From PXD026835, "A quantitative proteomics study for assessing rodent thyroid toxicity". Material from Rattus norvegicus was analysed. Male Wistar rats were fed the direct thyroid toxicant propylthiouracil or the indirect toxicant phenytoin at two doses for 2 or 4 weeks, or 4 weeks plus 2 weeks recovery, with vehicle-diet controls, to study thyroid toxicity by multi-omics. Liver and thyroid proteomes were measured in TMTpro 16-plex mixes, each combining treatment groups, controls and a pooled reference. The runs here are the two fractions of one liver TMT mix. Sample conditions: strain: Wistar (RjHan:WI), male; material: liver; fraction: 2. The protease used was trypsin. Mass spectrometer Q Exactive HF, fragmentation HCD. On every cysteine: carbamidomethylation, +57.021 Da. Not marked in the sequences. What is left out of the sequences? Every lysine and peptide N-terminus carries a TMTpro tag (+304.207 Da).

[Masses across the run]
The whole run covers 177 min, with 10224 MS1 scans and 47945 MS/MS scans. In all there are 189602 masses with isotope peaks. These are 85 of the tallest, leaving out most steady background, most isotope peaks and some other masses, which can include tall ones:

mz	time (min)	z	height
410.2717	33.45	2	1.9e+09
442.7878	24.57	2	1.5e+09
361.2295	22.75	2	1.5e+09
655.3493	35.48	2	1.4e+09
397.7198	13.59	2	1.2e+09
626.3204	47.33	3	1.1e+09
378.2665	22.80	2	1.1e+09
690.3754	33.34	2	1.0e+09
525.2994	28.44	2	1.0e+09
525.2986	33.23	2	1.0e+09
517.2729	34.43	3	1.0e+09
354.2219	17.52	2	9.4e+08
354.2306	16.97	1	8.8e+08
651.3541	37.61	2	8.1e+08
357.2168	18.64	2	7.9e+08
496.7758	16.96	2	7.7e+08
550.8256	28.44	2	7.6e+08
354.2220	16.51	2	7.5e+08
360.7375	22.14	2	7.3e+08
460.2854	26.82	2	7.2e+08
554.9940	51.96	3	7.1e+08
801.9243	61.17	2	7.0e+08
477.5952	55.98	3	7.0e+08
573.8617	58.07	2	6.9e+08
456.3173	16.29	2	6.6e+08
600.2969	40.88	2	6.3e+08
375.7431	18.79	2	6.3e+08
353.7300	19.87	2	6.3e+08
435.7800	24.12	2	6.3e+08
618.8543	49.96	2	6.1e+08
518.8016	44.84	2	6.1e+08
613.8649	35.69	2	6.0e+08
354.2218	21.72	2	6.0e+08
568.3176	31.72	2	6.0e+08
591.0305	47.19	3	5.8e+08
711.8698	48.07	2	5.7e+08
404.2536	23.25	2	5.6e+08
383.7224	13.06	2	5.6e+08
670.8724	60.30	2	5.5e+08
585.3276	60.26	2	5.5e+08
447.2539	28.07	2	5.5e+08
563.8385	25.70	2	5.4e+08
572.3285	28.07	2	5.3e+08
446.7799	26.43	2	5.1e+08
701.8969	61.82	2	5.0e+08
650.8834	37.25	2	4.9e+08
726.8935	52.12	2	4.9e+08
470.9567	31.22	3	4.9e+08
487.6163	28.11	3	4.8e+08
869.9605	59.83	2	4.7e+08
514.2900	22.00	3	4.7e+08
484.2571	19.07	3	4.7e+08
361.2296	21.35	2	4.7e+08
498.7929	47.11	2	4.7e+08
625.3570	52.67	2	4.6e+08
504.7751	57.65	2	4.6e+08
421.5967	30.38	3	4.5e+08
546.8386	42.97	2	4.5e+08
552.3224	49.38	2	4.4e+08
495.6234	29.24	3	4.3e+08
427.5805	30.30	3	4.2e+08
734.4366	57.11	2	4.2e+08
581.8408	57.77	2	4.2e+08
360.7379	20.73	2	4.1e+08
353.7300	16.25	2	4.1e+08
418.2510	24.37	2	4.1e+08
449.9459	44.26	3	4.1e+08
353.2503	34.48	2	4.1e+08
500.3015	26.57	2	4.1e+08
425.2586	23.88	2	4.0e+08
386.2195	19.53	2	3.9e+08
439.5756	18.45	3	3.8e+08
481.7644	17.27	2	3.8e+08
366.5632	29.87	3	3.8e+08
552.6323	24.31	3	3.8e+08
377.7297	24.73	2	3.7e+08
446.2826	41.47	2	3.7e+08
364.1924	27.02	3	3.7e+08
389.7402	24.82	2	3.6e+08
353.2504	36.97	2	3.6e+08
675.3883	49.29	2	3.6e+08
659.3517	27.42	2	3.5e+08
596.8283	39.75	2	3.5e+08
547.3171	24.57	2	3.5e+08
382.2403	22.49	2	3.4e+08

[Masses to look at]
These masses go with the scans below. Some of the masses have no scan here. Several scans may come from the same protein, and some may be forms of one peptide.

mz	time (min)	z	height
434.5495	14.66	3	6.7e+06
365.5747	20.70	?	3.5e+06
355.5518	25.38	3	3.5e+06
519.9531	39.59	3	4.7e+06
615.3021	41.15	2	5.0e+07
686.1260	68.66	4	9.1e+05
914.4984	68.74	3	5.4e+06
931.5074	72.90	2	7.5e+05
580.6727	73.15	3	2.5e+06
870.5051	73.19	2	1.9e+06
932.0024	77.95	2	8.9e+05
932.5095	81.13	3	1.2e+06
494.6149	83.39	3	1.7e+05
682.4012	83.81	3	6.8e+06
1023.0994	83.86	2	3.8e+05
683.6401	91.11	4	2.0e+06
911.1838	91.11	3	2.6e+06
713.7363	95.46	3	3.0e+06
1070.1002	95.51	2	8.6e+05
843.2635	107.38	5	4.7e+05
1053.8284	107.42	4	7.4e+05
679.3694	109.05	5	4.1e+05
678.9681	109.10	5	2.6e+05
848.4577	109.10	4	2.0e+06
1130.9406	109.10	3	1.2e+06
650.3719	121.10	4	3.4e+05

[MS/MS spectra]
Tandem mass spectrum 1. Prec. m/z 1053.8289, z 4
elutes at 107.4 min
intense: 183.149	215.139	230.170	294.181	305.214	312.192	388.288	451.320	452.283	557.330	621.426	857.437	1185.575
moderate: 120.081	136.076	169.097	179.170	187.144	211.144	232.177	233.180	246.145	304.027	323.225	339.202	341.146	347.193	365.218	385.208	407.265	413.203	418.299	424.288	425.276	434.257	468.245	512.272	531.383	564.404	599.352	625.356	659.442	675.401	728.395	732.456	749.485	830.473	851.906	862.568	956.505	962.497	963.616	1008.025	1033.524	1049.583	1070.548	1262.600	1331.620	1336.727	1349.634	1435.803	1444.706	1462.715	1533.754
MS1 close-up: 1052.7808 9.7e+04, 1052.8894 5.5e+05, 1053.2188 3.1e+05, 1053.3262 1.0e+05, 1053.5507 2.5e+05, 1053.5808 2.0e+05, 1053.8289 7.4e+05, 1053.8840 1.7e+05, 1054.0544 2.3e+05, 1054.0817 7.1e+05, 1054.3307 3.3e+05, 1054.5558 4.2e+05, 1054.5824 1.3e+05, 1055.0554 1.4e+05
Match: FFEEVNDPAKNDSLEKVEEDTLQGLK at M+1
Confidence in the match: 99%
Fragment matches: 451.320 -> y1, 305.214 -> cleaved tag, 1185.575 -> b7, 621.426 -> y3, 452.283 -> b1, 857.437 -> b4, 728.395 -> b3, 749.485 -> y4, 564.404 -> y2, 424.288 -> a1, 599.352 -> b2, 956.505 -> b5, 963.616 -> y6, 120.081 -> immonium F, 830.473 -> internal PAKND, 732.456 -> y4-NH3, 1435.803 -> y10, 1070.548 -> b6, 1336.727 -> y9, 862.568 -> y5, 1008.025 -> b12²⁺

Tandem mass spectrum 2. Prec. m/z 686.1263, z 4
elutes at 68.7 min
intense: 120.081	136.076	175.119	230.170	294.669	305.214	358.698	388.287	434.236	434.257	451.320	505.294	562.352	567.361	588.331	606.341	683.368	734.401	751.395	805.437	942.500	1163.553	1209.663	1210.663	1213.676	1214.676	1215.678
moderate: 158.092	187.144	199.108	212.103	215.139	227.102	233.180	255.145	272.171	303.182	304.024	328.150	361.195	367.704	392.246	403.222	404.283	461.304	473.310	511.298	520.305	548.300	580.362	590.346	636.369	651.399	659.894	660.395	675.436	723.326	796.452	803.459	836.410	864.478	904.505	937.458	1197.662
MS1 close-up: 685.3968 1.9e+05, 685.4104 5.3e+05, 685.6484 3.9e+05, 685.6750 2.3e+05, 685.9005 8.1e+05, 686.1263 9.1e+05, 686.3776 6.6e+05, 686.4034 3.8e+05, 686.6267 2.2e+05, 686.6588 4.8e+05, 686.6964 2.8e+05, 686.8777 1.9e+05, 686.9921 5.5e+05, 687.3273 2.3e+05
Match: EATQAVLEKPETLSSDASTR
Confidence in the match: 99%
Fragment matches: 805.437 -> b5, 305.214 -> cleaved tag, 1163.553 -> y11, 175.119 -> y1, 434.236 -> y4, 505.294 -> b2, 734.401 -> b4, 434.257 -> b1, 588.331 -> b3-H2O, 606.341 -> b3, 723.326 -> y7, 937.458 -> y9, 904.505 -> b6, 158.092 -> y1-NH3, 675.436 -> internal LEK, 328.150 -> internal PET, 836.410 -> y8

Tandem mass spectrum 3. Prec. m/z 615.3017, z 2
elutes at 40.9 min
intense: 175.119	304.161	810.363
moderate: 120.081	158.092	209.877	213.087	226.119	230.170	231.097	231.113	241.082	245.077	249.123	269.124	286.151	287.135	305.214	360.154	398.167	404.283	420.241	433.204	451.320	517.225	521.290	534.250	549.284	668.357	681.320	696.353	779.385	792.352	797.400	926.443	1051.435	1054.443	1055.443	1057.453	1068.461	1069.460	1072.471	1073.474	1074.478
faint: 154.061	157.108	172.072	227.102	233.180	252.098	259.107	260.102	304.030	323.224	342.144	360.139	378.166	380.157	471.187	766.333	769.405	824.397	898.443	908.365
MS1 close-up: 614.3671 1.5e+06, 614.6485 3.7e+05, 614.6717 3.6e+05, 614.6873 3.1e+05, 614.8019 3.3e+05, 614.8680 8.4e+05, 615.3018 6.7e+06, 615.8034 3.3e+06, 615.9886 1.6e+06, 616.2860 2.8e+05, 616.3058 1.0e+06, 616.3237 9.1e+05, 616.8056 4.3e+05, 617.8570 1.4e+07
Match: DEFTEER
Confidence in the match: 99%
Fragment matches: 175.119 -> y1, 304.161 -> y2, 810.363 -> y6, 549.284 -> b2, 158.092 -> y1-NH3, 681.320 -> y5, 420.241 -> b1, 120.081 -> immonium F, 696.353 -> b3, 287.135 -> y2-NH3, 305.214 -> cleaved tag, 231.097 -> internal TE, 360.154 -> internal EFT-H2O, 792.352 -> y6-H2O, 668.357 -> a3, 231.113 -> internal FT-H2O, 521.290 -> a2, 433.204 -> y3, 286.151 -> y2-H2O, 249.123 -> internal FT, 534.250 -> y4, 926.443 -> b5, 779.385 -> b4-H2O, 517.225 -> y4-NH3, 797.400 -> b4, 213.087 -> internal TE-H2O, 360.139 -> internal TEE, 157.108 -> y1-H2O, 769.405 -> a4, 378.166 -> internal EFT, 898.443 -> a5

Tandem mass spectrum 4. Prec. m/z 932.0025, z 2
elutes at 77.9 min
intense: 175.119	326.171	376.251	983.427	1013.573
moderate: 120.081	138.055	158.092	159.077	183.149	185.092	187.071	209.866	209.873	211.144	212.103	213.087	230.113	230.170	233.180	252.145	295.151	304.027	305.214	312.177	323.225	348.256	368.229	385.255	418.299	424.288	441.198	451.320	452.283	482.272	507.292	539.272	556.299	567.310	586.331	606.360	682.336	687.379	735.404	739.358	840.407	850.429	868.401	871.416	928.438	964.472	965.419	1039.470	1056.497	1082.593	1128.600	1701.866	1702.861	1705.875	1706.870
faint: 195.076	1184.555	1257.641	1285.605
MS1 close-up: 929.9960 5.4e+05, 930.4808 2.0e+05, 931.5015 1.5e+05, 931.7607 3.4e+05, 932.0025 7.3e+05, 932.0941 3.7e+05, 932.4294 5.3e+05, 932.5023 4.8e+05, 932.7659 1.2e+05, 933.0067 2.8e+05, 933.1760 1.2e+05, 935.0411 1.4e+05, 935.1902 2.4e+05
Match: AMVEN[Deamidated]GGLVTSNPLR
Confidence in the match: 99%
Fragment matches: 1013.573 -> y10, 175.119 -> y1, 376.251 -> b1, 507.292 -> b2, 368.229 -> y3-NH3, 183.149 -> internal PL-CO, 305.214 -> cleaved tag, 1128.600 -> y11, 348.256 -> a1, 385.255 -> y3, 211.144 -> internal PL, 606.360 -> b3, 850.429 -> b5, 735.404 -> b4, 964.472 -> b7, 482.272 -> y4-NH3, 158.092 -> y1-NH3, 212.103 -> internal NP, 687.379 -> y6, 586.331 -> y5, 1257.641 -> y12

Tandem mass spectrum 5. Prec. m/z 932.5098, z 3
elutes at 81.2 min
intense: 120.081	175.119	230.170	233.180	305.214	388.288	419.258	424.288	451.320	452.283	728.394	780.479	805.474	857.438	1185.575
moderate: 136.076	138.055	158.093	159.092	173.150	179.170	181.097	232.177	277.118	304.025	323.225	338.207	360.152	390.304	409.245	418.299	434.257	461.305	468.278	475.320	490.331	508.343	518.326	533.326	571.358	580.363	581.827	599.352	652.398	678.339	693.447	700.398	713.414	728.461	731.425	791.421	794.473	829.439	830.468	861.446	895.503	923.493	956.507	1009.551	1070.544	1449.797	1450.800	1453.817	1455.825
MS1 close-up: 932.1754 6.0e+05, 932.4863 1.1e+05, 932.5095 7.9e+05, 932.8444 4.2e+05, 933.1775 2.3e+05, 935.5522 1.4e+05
Match: FFEEVNDPAKNDSLEK at M+1
Confidence in the match: 99%
Fragment matches: 305.214 -> cleaved tag, 451.320 -> y1, 452.283 -> b1, 857.438 -> b4, 424.288 -> a1, 1185.575 -> b7, 728.394 -> b3, 120.081 -> immonium F, 780.479 -> y4, 805.474 -> y9²⁺, 580.363 -> y2, 599.352 -> b2, 830.468 -> internal PAKND, 1009.551 -> y6, 956.507 -> b5, 571.358 -> a2, 693.447 -> y3, 895.503 -> y5, 1070.544 -> b6, 277.118 -> internal FE, 829.439 -> a4, 700.398 -> a3

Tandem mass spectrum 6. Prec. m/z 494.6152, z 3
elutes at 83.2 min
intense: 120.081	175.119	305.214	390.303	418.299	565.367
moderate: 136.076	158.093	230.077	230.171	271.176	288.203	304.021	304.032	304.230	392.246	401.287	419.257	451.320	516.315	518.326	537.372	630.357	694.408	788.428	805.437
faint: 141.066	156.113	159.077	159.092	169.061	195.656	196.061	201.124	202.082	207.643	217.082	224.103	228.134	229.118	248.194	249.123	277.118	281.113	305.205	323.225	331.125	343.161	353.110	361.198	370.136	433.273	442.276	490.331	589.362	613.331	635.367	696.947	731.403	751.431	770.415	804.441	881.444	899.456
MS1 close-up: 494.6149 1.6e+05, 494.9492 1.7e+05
Match: IFEGTNDILR
Confidence in the match: 99%
Fragment matches: 418.299 -> b1, 120.081 -> immonium F, 175.119 -> y1, 390.303 -> a1, 565.367 -> b2, 305.214 -> cleaved tag, 401.287 -> y3, 288.203 -> y2, 630.357 -> y5, 516.315 -> y4, 271.176 -> y2-NH3, 158.093 -> y1-NH3, 788.428 -> y7, 230.077 -> internal ND, 537.372 -> a2, 694.408 -> b3, 613.331 -> y5-NH3, 141.066 -> internal GT-H2O, 770.415 -> y7-H2O, 159.077 -> internal GT, 343.161 -> internal NDI, 899.456 -> y8-H2O, 331.125 -> internal TND, 229.118 -> internal DI, 731.403 -> y6, 277.118 -> internal FE, 751.431 -> b4, 202.082 -> internal ND-CO, 201.124 -> internal DI-CO, 249.123 -> internal FE-CO

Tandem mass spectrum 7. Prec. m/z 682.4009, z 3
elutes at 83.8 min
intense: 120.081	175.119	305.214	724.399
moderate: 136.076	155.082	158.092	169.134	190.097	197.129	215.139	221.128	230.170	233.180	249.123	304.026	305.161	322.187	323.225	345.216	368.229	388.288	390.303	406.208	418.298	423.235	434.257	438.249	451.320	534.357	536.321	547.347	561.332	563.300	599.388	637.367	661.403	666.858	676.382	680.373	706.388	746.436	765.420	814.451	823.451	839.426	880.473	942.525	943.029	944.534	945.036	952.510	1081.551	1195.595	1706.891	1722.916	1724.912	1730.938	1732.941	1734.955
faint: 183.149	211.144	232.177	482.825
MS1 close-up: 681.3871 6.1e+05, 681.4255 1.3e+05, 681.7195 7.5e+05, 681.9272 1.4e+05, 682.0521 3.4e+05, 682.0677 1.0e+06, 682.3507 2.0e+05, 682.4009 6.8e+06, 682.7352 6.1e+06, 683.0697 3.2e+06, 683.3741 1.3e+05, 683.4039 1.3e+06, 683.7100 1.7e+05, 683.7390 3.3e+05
Match: IKNEIDSTLTFR
Confidence in the match: 99%
Fragment matches: 724.399 -> y6, 175.119 -> y1, 120.081 -> immonium F, 305.214 -> cleaved tag, 418.298 -> b1, 547.347 -> b4²⁺, 390.303 -> a1, 661.403 -> b6²⁺, 839.426 -> y7, 952.510 -> y8, 158.092 -> y1-NH3, 305.161 -> y2-NH3, 1195.595 -> y10, 221.128 -> internal TF-CO, 322.187 -> y2, 536.321 -> y4, 406.208 -> y3-NH3, 746.436 -> b8-H2O²⁺, 423.235 -> y3, 249.123 -> internal TF, 814.451 -> y11²⁺, 197.129 -> internal TL-H2O, 1081.551 -> y9, 706.388 -> y6-H2O, 215.139 -> internal TL, 637.367 -> y5, 482.825 -> b3²⁺

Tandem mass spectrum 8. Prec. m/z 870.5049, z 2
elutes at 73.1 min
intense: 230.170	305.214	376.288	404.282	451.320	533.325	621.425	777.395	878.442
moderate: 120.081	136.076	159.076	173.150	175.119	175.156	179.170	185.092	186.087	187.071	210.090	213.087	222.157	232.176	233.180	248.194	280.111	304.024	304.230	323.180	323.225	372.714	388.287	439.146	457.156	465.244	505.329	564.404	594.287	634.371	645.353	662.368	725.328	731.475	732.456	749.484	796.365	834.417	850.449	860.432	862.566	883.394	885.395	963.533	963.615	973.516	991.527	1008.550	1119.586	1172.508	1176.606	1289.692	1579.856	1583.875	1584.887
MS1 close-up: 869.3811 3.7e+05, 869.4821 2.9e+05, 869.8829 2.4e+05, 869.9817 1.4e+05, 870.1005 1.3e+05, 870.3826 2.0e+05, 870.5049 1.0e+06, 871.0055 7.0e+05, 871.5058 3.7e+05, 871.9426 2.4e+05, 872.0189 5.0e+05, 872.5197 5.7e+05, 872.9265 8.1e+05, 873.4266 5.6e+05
Match: VEEDTLQGLK
Confidence in the match: 99%
Fragment matches: 451.320 -> y1, 404.282 -> b1, 305.214 -> cleaved tag, 777.395 -> b4, 621.425 -> y3, 376.288 -> a1, 878.442 -> b5, 533.325 -> b2, 991.527 -> b6, 662.368 -> b3, 1119.586 -> b7, 749.484 -> y4, 732.456 -> y4-NH3, 564.404 -> y2, 1176.606 -> b8, 860.432 -> b5-H2O, 963.615 -> y6, 862.566 -> y5, 973.516 -> b6-H2O, 505.329 -> a2, 1289.692 -> b9, 963.533 -> a6, 731.475 -> y4-H2O, 850.449 -> a5, 186.087 -> internal QG, 634.371 -> a3

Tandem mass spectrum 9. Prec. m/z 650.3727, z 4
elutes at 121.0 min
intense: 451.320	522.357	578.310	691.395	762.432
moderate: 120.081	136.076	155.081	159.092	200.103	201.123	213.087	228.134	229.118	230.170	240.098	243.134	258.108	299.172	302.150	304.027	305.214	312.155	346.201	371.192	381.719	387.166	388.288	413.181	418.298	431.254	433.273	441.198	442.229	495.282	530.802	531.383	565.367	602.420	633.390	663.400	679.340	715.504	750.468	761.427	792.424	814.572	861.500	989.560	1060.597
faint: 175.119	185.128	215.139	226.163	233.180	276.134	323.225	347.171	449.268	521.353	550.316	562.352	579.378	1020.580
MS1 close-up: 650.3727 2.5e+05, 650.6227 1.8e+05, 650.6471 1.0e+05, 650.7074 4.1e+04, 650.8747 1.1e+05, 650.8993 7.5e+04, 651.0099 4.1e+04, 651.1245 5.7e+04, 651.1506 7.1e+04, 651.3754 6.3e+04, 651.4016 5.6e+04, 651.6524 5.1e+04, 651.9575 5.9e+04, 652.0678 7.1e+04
Match: SGELAVQALEQFATVVEAK
Confidence in the match: 99%
Fragment matches: 762.432 -> b5, 451.320 -> y1, 691.395 -> b4, 578.310 -> b3, 522.357 -> y2, 120.081 -> immonium F, 750.468 -> y4, 861.500 -> b6, 431.254 -> b2-H2O, 305.214 -> cleaved tag, 228.134 -> internal VQ, 201.123 -> internal TV, 229.118 -> internal VE, 258.108 -> internal EQ, 633.390 -> y3-H2O, 243.134 -> internal EL, 989.560 -> b7, 200.103 -> internal QA, 371.192 -> internal LEQ, 240.098 -> internal EQ-H2O, 1060.597 -> b8, 761.427 -> y11-NH3²⁺, 299.172 -> internal AVQ, 663.400 -> a4, 442.229 -> internal QALE, 550.316 -> a3, 185.128 -> internal LA, 226.163 -> y1²⁺, 215.139 -> internal EL-CO, 276.134 -> internal QF, 347.171 -> internal QFA, 449.268 -> b2

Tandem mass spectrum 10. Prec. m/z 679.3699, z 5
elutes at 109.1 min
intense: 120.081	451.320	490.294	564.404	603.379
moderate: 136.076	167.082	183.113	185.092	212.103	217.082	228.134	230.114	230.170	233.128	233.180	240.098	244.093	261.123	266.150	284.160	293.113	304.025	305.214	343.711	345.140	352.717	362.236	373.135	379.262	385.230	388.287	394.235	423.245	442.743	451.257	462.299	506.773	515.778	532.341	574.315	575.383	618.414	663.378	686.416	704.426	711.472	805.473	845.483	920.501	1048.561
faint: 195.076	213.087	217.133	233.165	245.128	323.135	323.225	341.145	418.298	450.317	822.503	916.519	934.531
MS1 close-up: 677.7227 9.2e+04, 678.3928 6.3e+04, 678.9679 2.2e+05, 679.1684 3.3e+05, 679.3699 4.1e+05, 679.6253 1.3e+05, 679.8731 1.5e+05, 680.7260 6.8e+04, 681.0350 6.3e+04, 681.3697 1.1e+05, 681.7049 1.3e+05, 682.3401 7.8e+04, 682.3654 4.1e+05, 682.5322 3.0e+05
Match: GQLTTDQVFPYPSVLNEEQTQFLK at M+2
Confidence in the match: 90%
Fragment matches: 451.320 -> y1, 120.081 -> immonium F, 490.294 -> b2, 564.404 -> y2, 603.379 -> b3, 711.472 -> y3, 136.076 -> immonium Y, 244.093 -> internal DQ, 704.426 -> b4, 233.128 -> internal PY-CO, 185.092 -> internal PS, 167.082 -> internal PS-H2O, 261.123 -> internal PY, 1048.561 -> b7, 266.150 -> internal PSV-H2O, 362.236 -> b1, 305.214 -> cleaved tag, 284.160 -> internal PSV, 345.140 -> internal TDQ, 920.501 -> b6, 217.082 -> internal TD, 575.383 -> a3, 230.114 -> internal QT, 212.103 -> internal QT-H2O, 686.416 -> b4-H2O, 462.299 -> a2, 805.473 -> b5, 228.134 -> internal QV, 373.135 -> internal NEE, 822.503 -> y4-NH3, 245.128 -> internal FP, 217.133 -> internal FP-CO

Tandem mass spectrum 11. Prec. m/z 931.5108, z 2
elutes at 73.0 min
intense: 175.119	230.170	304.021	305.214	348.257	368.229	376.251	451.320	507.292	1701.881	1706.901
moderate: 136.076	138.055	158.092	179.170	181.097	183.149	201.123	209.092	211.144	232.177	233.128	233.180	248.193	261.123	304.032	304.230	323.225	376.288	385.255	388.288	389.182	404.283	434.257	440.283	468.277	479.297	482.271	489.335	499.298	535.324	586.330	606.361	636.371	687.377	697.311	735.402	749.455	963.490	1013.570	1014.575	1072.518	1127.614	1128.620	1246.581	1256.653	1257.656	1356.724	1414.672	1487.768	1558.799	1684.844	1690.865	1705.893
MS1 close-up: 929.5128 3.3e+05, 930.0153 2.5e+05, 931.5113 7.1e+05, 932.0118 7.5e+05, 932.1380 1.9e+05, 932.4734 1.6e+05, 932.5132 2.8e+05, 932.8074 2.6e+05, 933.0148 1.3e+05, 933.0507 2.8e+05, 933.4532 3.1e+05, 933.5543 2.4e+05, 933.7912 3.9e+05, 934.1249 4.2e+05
Compared with scan 4, the neutral mass is about 0.98 Da lighter. Recurring here: that scan's b2, b3, b4, y1, y3, y5, y6 and y10. Shifted by that mass: that scan's b7 to 963.490, y11 to 1127.614, y12 to 1256.653.
Match: AMVENGGLVTSNPLR
Confidence in the match: 99%
Fragment matches: 376.251 -> b1, 175.119 -> y1, 305.214 -> cleaved tag, 507.292 -> b2, 348.257 -> a1, 368.229 -> y3-NH3, 606.361 -> b3, 385.255 -> y3, 1128.620 -> y11+i, 482.271 -> y4-NH3, 963.490 -> b7, 1127.614 -> y11, 158.092 -> y1-NH3, 1014.575 -> y10+i, 1257.656 -> y12+i, 687.377 -> y6, 1013.570 -> y10, 1256.653 -> y12, 735.402 -> b4, 479.297 -> a2, 499.298 -> y4, 586.330 -> y5

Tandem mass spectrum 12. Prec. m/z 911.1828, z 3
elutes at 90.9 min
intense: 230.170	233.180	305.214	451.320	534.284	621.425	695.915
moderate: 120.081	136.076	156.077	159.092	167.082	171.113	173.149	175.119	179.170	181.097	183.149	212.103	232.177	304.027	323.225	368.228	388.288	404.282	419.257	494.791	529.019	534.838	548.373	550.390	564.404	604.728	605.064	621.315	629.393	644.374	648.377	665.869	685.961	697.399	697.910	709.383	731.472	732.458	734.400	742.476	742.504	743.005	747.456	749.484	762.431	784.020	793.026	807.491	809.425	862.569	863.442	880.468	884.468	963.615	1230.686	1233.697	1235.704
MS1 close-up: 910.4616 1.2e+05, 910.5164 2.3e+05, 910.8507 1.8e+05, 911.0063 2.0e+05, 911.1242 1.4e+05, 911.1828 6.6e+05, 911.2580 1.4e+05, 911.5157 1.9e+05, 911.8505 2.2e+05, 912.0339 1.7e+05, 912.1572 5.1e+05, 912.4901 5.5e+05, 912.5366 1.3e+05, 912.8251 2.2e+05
Match: NDSLEKVEEDTLQGLK at M+1
Confidence in the match: 99%
Fragment matches: 451.320 -> y1, 305.214 -> cleaved tag, 621.425 -> y3, 534.284 -> b2, 564.404 -> y2, 732.458 -> y4-NH3, 419.257 -> b1, 621.315 -> b3, 863.442 -> b5, 884.468 -> b10²⁺, 749.484 -> y4, 734.400 -> b4, 963.615 -> y6, 697.910 -> b7²⁺, 648.377 -> b6²⁺, 762.431 -> b8²⁺, 862.569 -> y5, 731.472 -> y4-H2O

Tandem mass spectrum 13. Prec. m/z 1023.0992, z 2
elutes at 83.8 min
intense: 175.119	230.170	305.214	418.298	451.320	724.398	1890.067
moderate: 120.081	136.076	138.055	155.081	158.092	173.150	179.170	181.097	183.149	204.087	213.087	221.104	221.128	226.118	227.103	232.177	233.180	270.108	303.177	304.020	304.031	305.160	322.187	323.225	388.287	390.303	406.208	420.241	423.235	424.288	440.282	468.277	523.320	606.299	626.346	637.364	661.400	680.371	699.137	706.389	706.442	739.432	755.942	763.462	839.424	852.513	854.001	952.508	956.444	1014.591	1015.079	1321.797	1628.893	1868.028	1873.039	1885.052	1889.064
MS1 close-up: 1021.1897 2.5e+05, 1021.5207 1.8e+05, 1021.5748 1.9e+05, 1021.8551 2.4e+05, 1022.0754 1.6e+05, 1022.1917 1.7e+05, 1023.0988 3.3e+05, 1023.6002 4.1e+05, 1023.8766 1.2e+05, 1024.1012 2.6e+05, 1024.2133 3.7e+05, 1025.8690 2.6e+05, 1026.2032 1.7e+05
Same neutral mass as scan 7, at another charge and at about the same time. Recurring here: scan 7's b6²⁺, y1, y2, y3, y5, y6, y7 and y8.
Match: IKNEIDSTLTFR
Confidence in the match: 99%
Fragment matches: 724.398 -> y6, 305.214 -> cleaved tag, 175.119 -> y1, 418.298 -> b1, 390.303 -> a1, 120.081 -> immonium F, 158.092 -> y1-NH3, 661.400 -> b6²⁺, 952.508 -> y8, 305.160 -> y2-NH3, 423.235 -> y3, 839.424 -> y7, 854.001 -> b10-NH3²⁺, 322.187 -> y2, 1321.797 -> b6, 1014.591 -> prec-NH3²⁺, 637.364 -> y5, 406.208 -> y3-NH3, 706.389 -> y6-H2O

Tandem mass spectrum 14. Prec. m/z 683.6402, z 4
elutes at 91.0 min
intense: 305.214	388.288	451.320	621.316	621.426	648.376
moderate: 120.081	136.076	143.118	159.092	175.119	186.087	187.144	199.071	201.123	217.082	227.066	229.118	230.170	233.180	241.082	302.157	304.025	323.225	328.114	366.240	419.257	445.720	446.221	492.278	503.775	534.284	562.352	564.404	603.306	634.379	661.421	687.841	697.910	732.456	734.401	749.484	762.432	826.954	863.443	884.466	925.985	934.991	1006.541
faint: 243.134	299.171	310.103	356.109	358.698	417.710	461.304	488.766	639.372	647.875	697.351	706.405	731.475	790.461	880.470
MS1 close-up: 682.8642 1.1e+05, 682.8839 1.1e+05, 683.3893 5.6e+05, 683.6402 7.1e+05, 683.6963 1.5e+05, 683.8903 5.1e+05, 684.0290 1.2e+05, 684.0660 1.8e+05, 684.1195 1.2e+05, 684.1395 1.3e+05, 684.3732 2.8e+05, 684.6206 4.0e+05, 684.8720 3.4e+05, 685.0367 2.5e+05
Match: NDSLEKVEEDTLQGLK at M+1
Confidence in the match: 99%
Fragment matches: 451.320 -> y1, 648.376 -> b6²⁺, 621.426 -> y3, 621.316 -> b3, 305.214 -> cleaved tag, 534.284 -> b2, 697.910 -> b7²⁺, 762.432 -> b8²⁺, 734.401 -> b4, 564.404 -> y2, 732.456 -> y4-NH3, 603.306 -> b3-H2O, 884.466 -> b10²⁺, 925.985 -> b11-H2O²⁺, 562.352 -> internal EK, 749.484 -> y4, 863.443 -> b5, 419.257 -> b1, 229.118 -> internal VE, 217.082 -> internal DT, 826.954 -> b9²⁺, 661.421 -> internal EKV, 201.123 -> internal SL, 199.071 -> internal DT-H2O, 934.991 -> b11²⁺, 186.087 -> internal QG, 731.475 -> y4-H2O, 639.372 -> b6-H2O²⁺, 299.171 -> internal LQG, 706.405 -> a4, 243.134 -> internal LE, 790.461 -> internal EKVE

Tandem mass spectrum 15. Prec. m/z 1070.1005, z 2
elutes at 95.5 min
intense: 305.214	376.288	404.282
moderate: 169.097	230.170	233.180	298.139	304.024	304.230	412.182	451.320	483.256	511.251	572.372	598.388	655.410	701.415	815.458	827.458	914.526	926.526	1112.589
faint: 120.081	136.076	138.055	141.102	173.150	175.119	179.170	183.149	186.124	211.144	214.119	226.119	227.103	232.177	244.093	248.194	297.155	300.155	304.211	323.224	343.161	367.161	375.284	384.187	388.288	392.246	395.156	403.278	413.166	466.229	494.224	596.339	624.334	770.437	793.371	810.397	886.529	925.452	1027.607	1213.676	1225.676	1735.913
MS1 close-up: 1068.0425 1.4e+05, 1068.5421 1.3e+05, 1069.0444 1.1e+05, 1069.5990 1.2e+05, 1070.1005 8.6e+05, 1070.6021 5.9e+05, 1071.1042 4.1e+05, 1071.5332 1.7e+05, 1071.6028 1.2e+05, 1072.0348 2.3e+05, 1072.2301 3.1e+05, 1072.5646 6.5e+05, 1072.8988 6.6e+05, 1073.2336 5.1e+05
Match: VPAENVLGEVGDGFK
Confidence in the match: 99%
Fragment matches: 404.282 -> b1, 376.288 -> a1, 305.214 -> cleaved tag, 655.410 -> y3, 451.320 -> y1, 412.182 -> internal PAEN, 827.458 -> y5, 511.251 -> internal PAENV, 815.458 -> b5, 298.139 -> internal PAE, 926.526 -> y6, 914.526 -> b6, 1112.589 -> y8, 169.097 -> internal PA, 701.415 -> b4, 572.372 -> b3, 598.388 -> y2, 770.437 -> y4, 141.102 -> internal PA-CO, 1225.676 -> y9, 120.081 -> immonium F, 244.093 -> internal EN, 186.124 -> internal NV-CO, 214.119 -> internal NV, 343.161 -> internal ENV, 1213.676 -> b9, 624.334 -> internal PAENVL, 1735.913 -> y14, 1027.607 -> b7, 886.529 -> a6, 300.155 -> internal LGE

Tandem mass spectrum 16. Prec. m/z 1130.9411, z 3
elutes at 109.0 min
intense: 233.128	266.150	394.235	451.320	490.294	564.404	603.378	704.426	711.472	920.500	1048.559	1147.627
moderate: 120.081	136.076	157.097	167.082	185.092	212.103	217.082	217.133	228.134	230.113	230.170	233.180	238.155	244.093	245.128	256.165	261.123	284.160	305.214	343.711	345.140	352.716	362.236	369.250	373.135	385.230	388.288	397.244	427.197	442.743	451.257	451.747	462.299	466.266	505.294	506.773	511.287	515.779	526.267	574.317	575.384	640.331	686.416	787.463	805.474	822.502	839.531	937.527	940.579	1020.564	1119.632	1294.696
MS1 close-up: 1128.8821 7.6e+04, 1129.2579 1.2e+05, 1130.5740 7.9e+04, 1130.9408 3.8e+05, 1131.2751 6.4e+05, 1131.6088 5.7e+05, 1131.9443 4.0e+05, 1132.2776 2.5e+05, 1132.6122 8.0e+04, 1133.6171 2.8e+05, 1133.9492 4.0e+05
Match: GQLTTDQVFPYPSVLNEEQTQFLK
Confidence in the match: 99%
Fragment matches: 451.320 -> y1, 603.378 -> b3, 1048.559 -> b7, 920.500 -> b6, 490.294 -> b2, 564.404 -> y2, 704.426 -> b4, 711.472 -> y3, 233.128 -> internal PY-CO, 1147.627 -> b8, 266.150 -> internal PSV-H2O, 284.160 -> internal PSV, 167.082 -> internal PS-H2O, 185.092 -> internal PS, 261.123 -> internal PY, 120.081 -> immonium F, 244.093 -> internal DQ, 1294.696 -> b9, 940.579 -> y5, 305.214 -> cleaved tag, 805.474 -> b5, 345.140 -> internal TDQ, 136.076 -> immonium Y, 575.384 -> a3, 362.236 -> b1, 822.502 -> y4-NH3, 217.082 -> internal TD, 839.531 -> y4, 1020.564 -> a7, 228.134 -> internal QV, 397.244 -> internal PSVL, 686.416 -> b4-H2O, 1119.632 -> a8, 245.128 -> internal FP, 230.113 -> internal QT, 640.331 -> internal PSVLNE, 462.299 -> a2, 212.103 -> internal QT-H2O, 217.133 -> internal FP-CO, 511.287 -> internal PSVLN, 157.097 -> internal PS-CO, 373.135 -> internal NEE, 787.463 -> b5-H2O

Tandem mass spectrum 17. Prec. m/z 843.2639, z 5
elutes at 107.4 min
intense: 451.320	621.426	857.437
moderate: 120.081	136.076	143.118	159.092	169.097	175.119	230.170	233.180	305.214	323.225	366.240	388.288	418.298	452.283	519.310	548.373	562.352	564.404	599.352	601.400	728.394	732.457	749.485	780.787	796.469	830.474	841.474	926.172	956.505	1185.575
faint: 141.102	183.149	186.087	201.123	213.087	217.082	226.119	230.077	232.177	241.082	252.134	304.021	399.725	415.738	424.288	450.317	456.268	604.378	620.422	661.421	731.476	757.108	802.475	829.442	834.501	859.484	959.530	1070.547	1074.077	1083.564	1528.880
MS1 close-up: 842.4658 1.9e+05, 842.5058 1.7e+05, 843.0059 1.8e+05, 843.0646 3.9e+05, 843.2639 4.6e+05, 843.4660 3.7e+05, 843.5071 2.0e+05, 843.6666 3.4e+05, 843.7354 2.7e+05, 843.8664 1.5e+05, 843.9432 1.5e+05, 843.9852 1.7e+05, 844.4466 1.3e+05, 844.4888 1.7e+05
Match: FFEEVNDPAKNDSLEKVEEDTLQGLK at M+1
Confidence in the match: 98%
Fragment matches: 451.320 -> y1, 621.426 -> y3, 857.437 -> b4, 305.214 -> cleaved tag, 728.394 -> b3, 452.283 -> b1, 1185.575 -> b7, 564.404 -> y2, 599.352 -> b2, 749.485 -> y4, 120.081 -> immonium F, 956.505 -> b5, 732.457 -> y4-NH3, 601.400 -> internal PAK, 926.172 -> b16³⁺, 562.352 -> internal EK, 830.474 -> internal PAKND, 169.097 -> internal PA, 661.421 -> internal EKV, 829.442 -> a4, 213.087 -> internal DP, 230.077 -> internal ND, 201.123 -> internal SL, 1070.547 -> b6, 217.082 -> internal DT, 1083.564 -> b20³⁺, 141.102 -> internal PA-CO, 731.476 -> y4-H2O, 186.087 -> internal QG, 424.288 -> a1

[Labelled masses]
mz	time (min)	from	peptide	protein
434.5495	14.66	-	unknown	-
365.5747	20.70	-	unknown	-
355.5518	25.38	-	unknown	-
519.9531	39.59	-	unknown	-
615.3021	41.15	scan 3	DEFTEER	Sdhb
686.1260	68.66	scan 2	EATQAVLEKPETLSSDASTR	Acadvl
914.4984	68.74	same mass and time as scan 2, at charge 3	EATQAVLEKPETLSSDASTR	Acadvl
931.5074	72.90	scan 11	AMVENGGLVTSNPLR	Acadvl
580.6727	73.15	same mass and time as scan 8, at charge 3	VEEDTLQGLK	Acadvl
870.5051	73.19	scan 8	VEEDTLQGLK	Acadvl
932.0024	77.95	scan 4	AMVEN[Deamidated]GGLVTSNPLR	Acadvl
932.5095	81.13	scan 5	FFEEVNDPAKNDSLEK at M+1	Acadvl
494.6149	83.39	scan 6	IFEGTNDILR	Acadvl
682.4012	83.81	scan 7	IKNEIDSTLTFR	Sdhb
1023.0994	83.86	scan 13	IKNEIDSTLTFR	Sdhb
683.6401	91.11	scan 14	NDSLEKVEEDTLQGLK at M+1	Acadvl
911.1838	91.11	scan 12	NDSLEKVEEDTLQGLK at M+1	Acadvl
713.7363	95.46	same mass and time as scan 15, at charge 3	VPAENVLGEVGDGFK	Acadvl
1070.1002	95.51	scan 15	VPAENVLGEVGDGFK	Acadvl
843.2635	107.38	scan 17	FFEEVNDPAKNDSLEKVEEDTLQGLK at M+1	Acadvl
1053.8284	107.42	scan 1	FFEEVNDPAKNDSLEKVEEDTLQGLK at M+1	Acadvl
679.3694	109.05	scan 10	GQLTTDQVFPYPSVLNEEQTQFLK at M+2	a variant or close relative of Acadvl
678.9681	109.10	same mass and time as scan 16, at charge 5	GQLTTDQVFPYPSVLNEEQTQFLK	a variant or close relative of Acadvl
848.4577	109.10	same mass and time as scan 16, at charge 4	GQLTTDQVFPYPSVLNEEQTQFLK	a variant or close relative of Acadvl
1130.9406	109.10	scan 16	GQLTTDQVFPYPSVLNEEQTQFLK	a variant or close relative of Acadvl
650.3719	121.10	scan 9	SGELAVQALEQFATVVEAK	Acadvl

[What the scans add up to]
- Scans 1, 2, 4, 5, 6, 8, 9, 10, 11, 12, 14, 15, 16 and 17: 10 peptides of Very long-chain specific acyl-CoA dehydrogenase, mitochondrial (Acadvl, P45953) or of its close relatives.
- Scans 3, 7 and 13: 2 peptides of Succinate dehydrogenase [ubiquinone] iron-sulfur subunit, mitochondrial (Sdhb, P21913). These scans cover residues 81-92 and 226-232 of its 282 residues.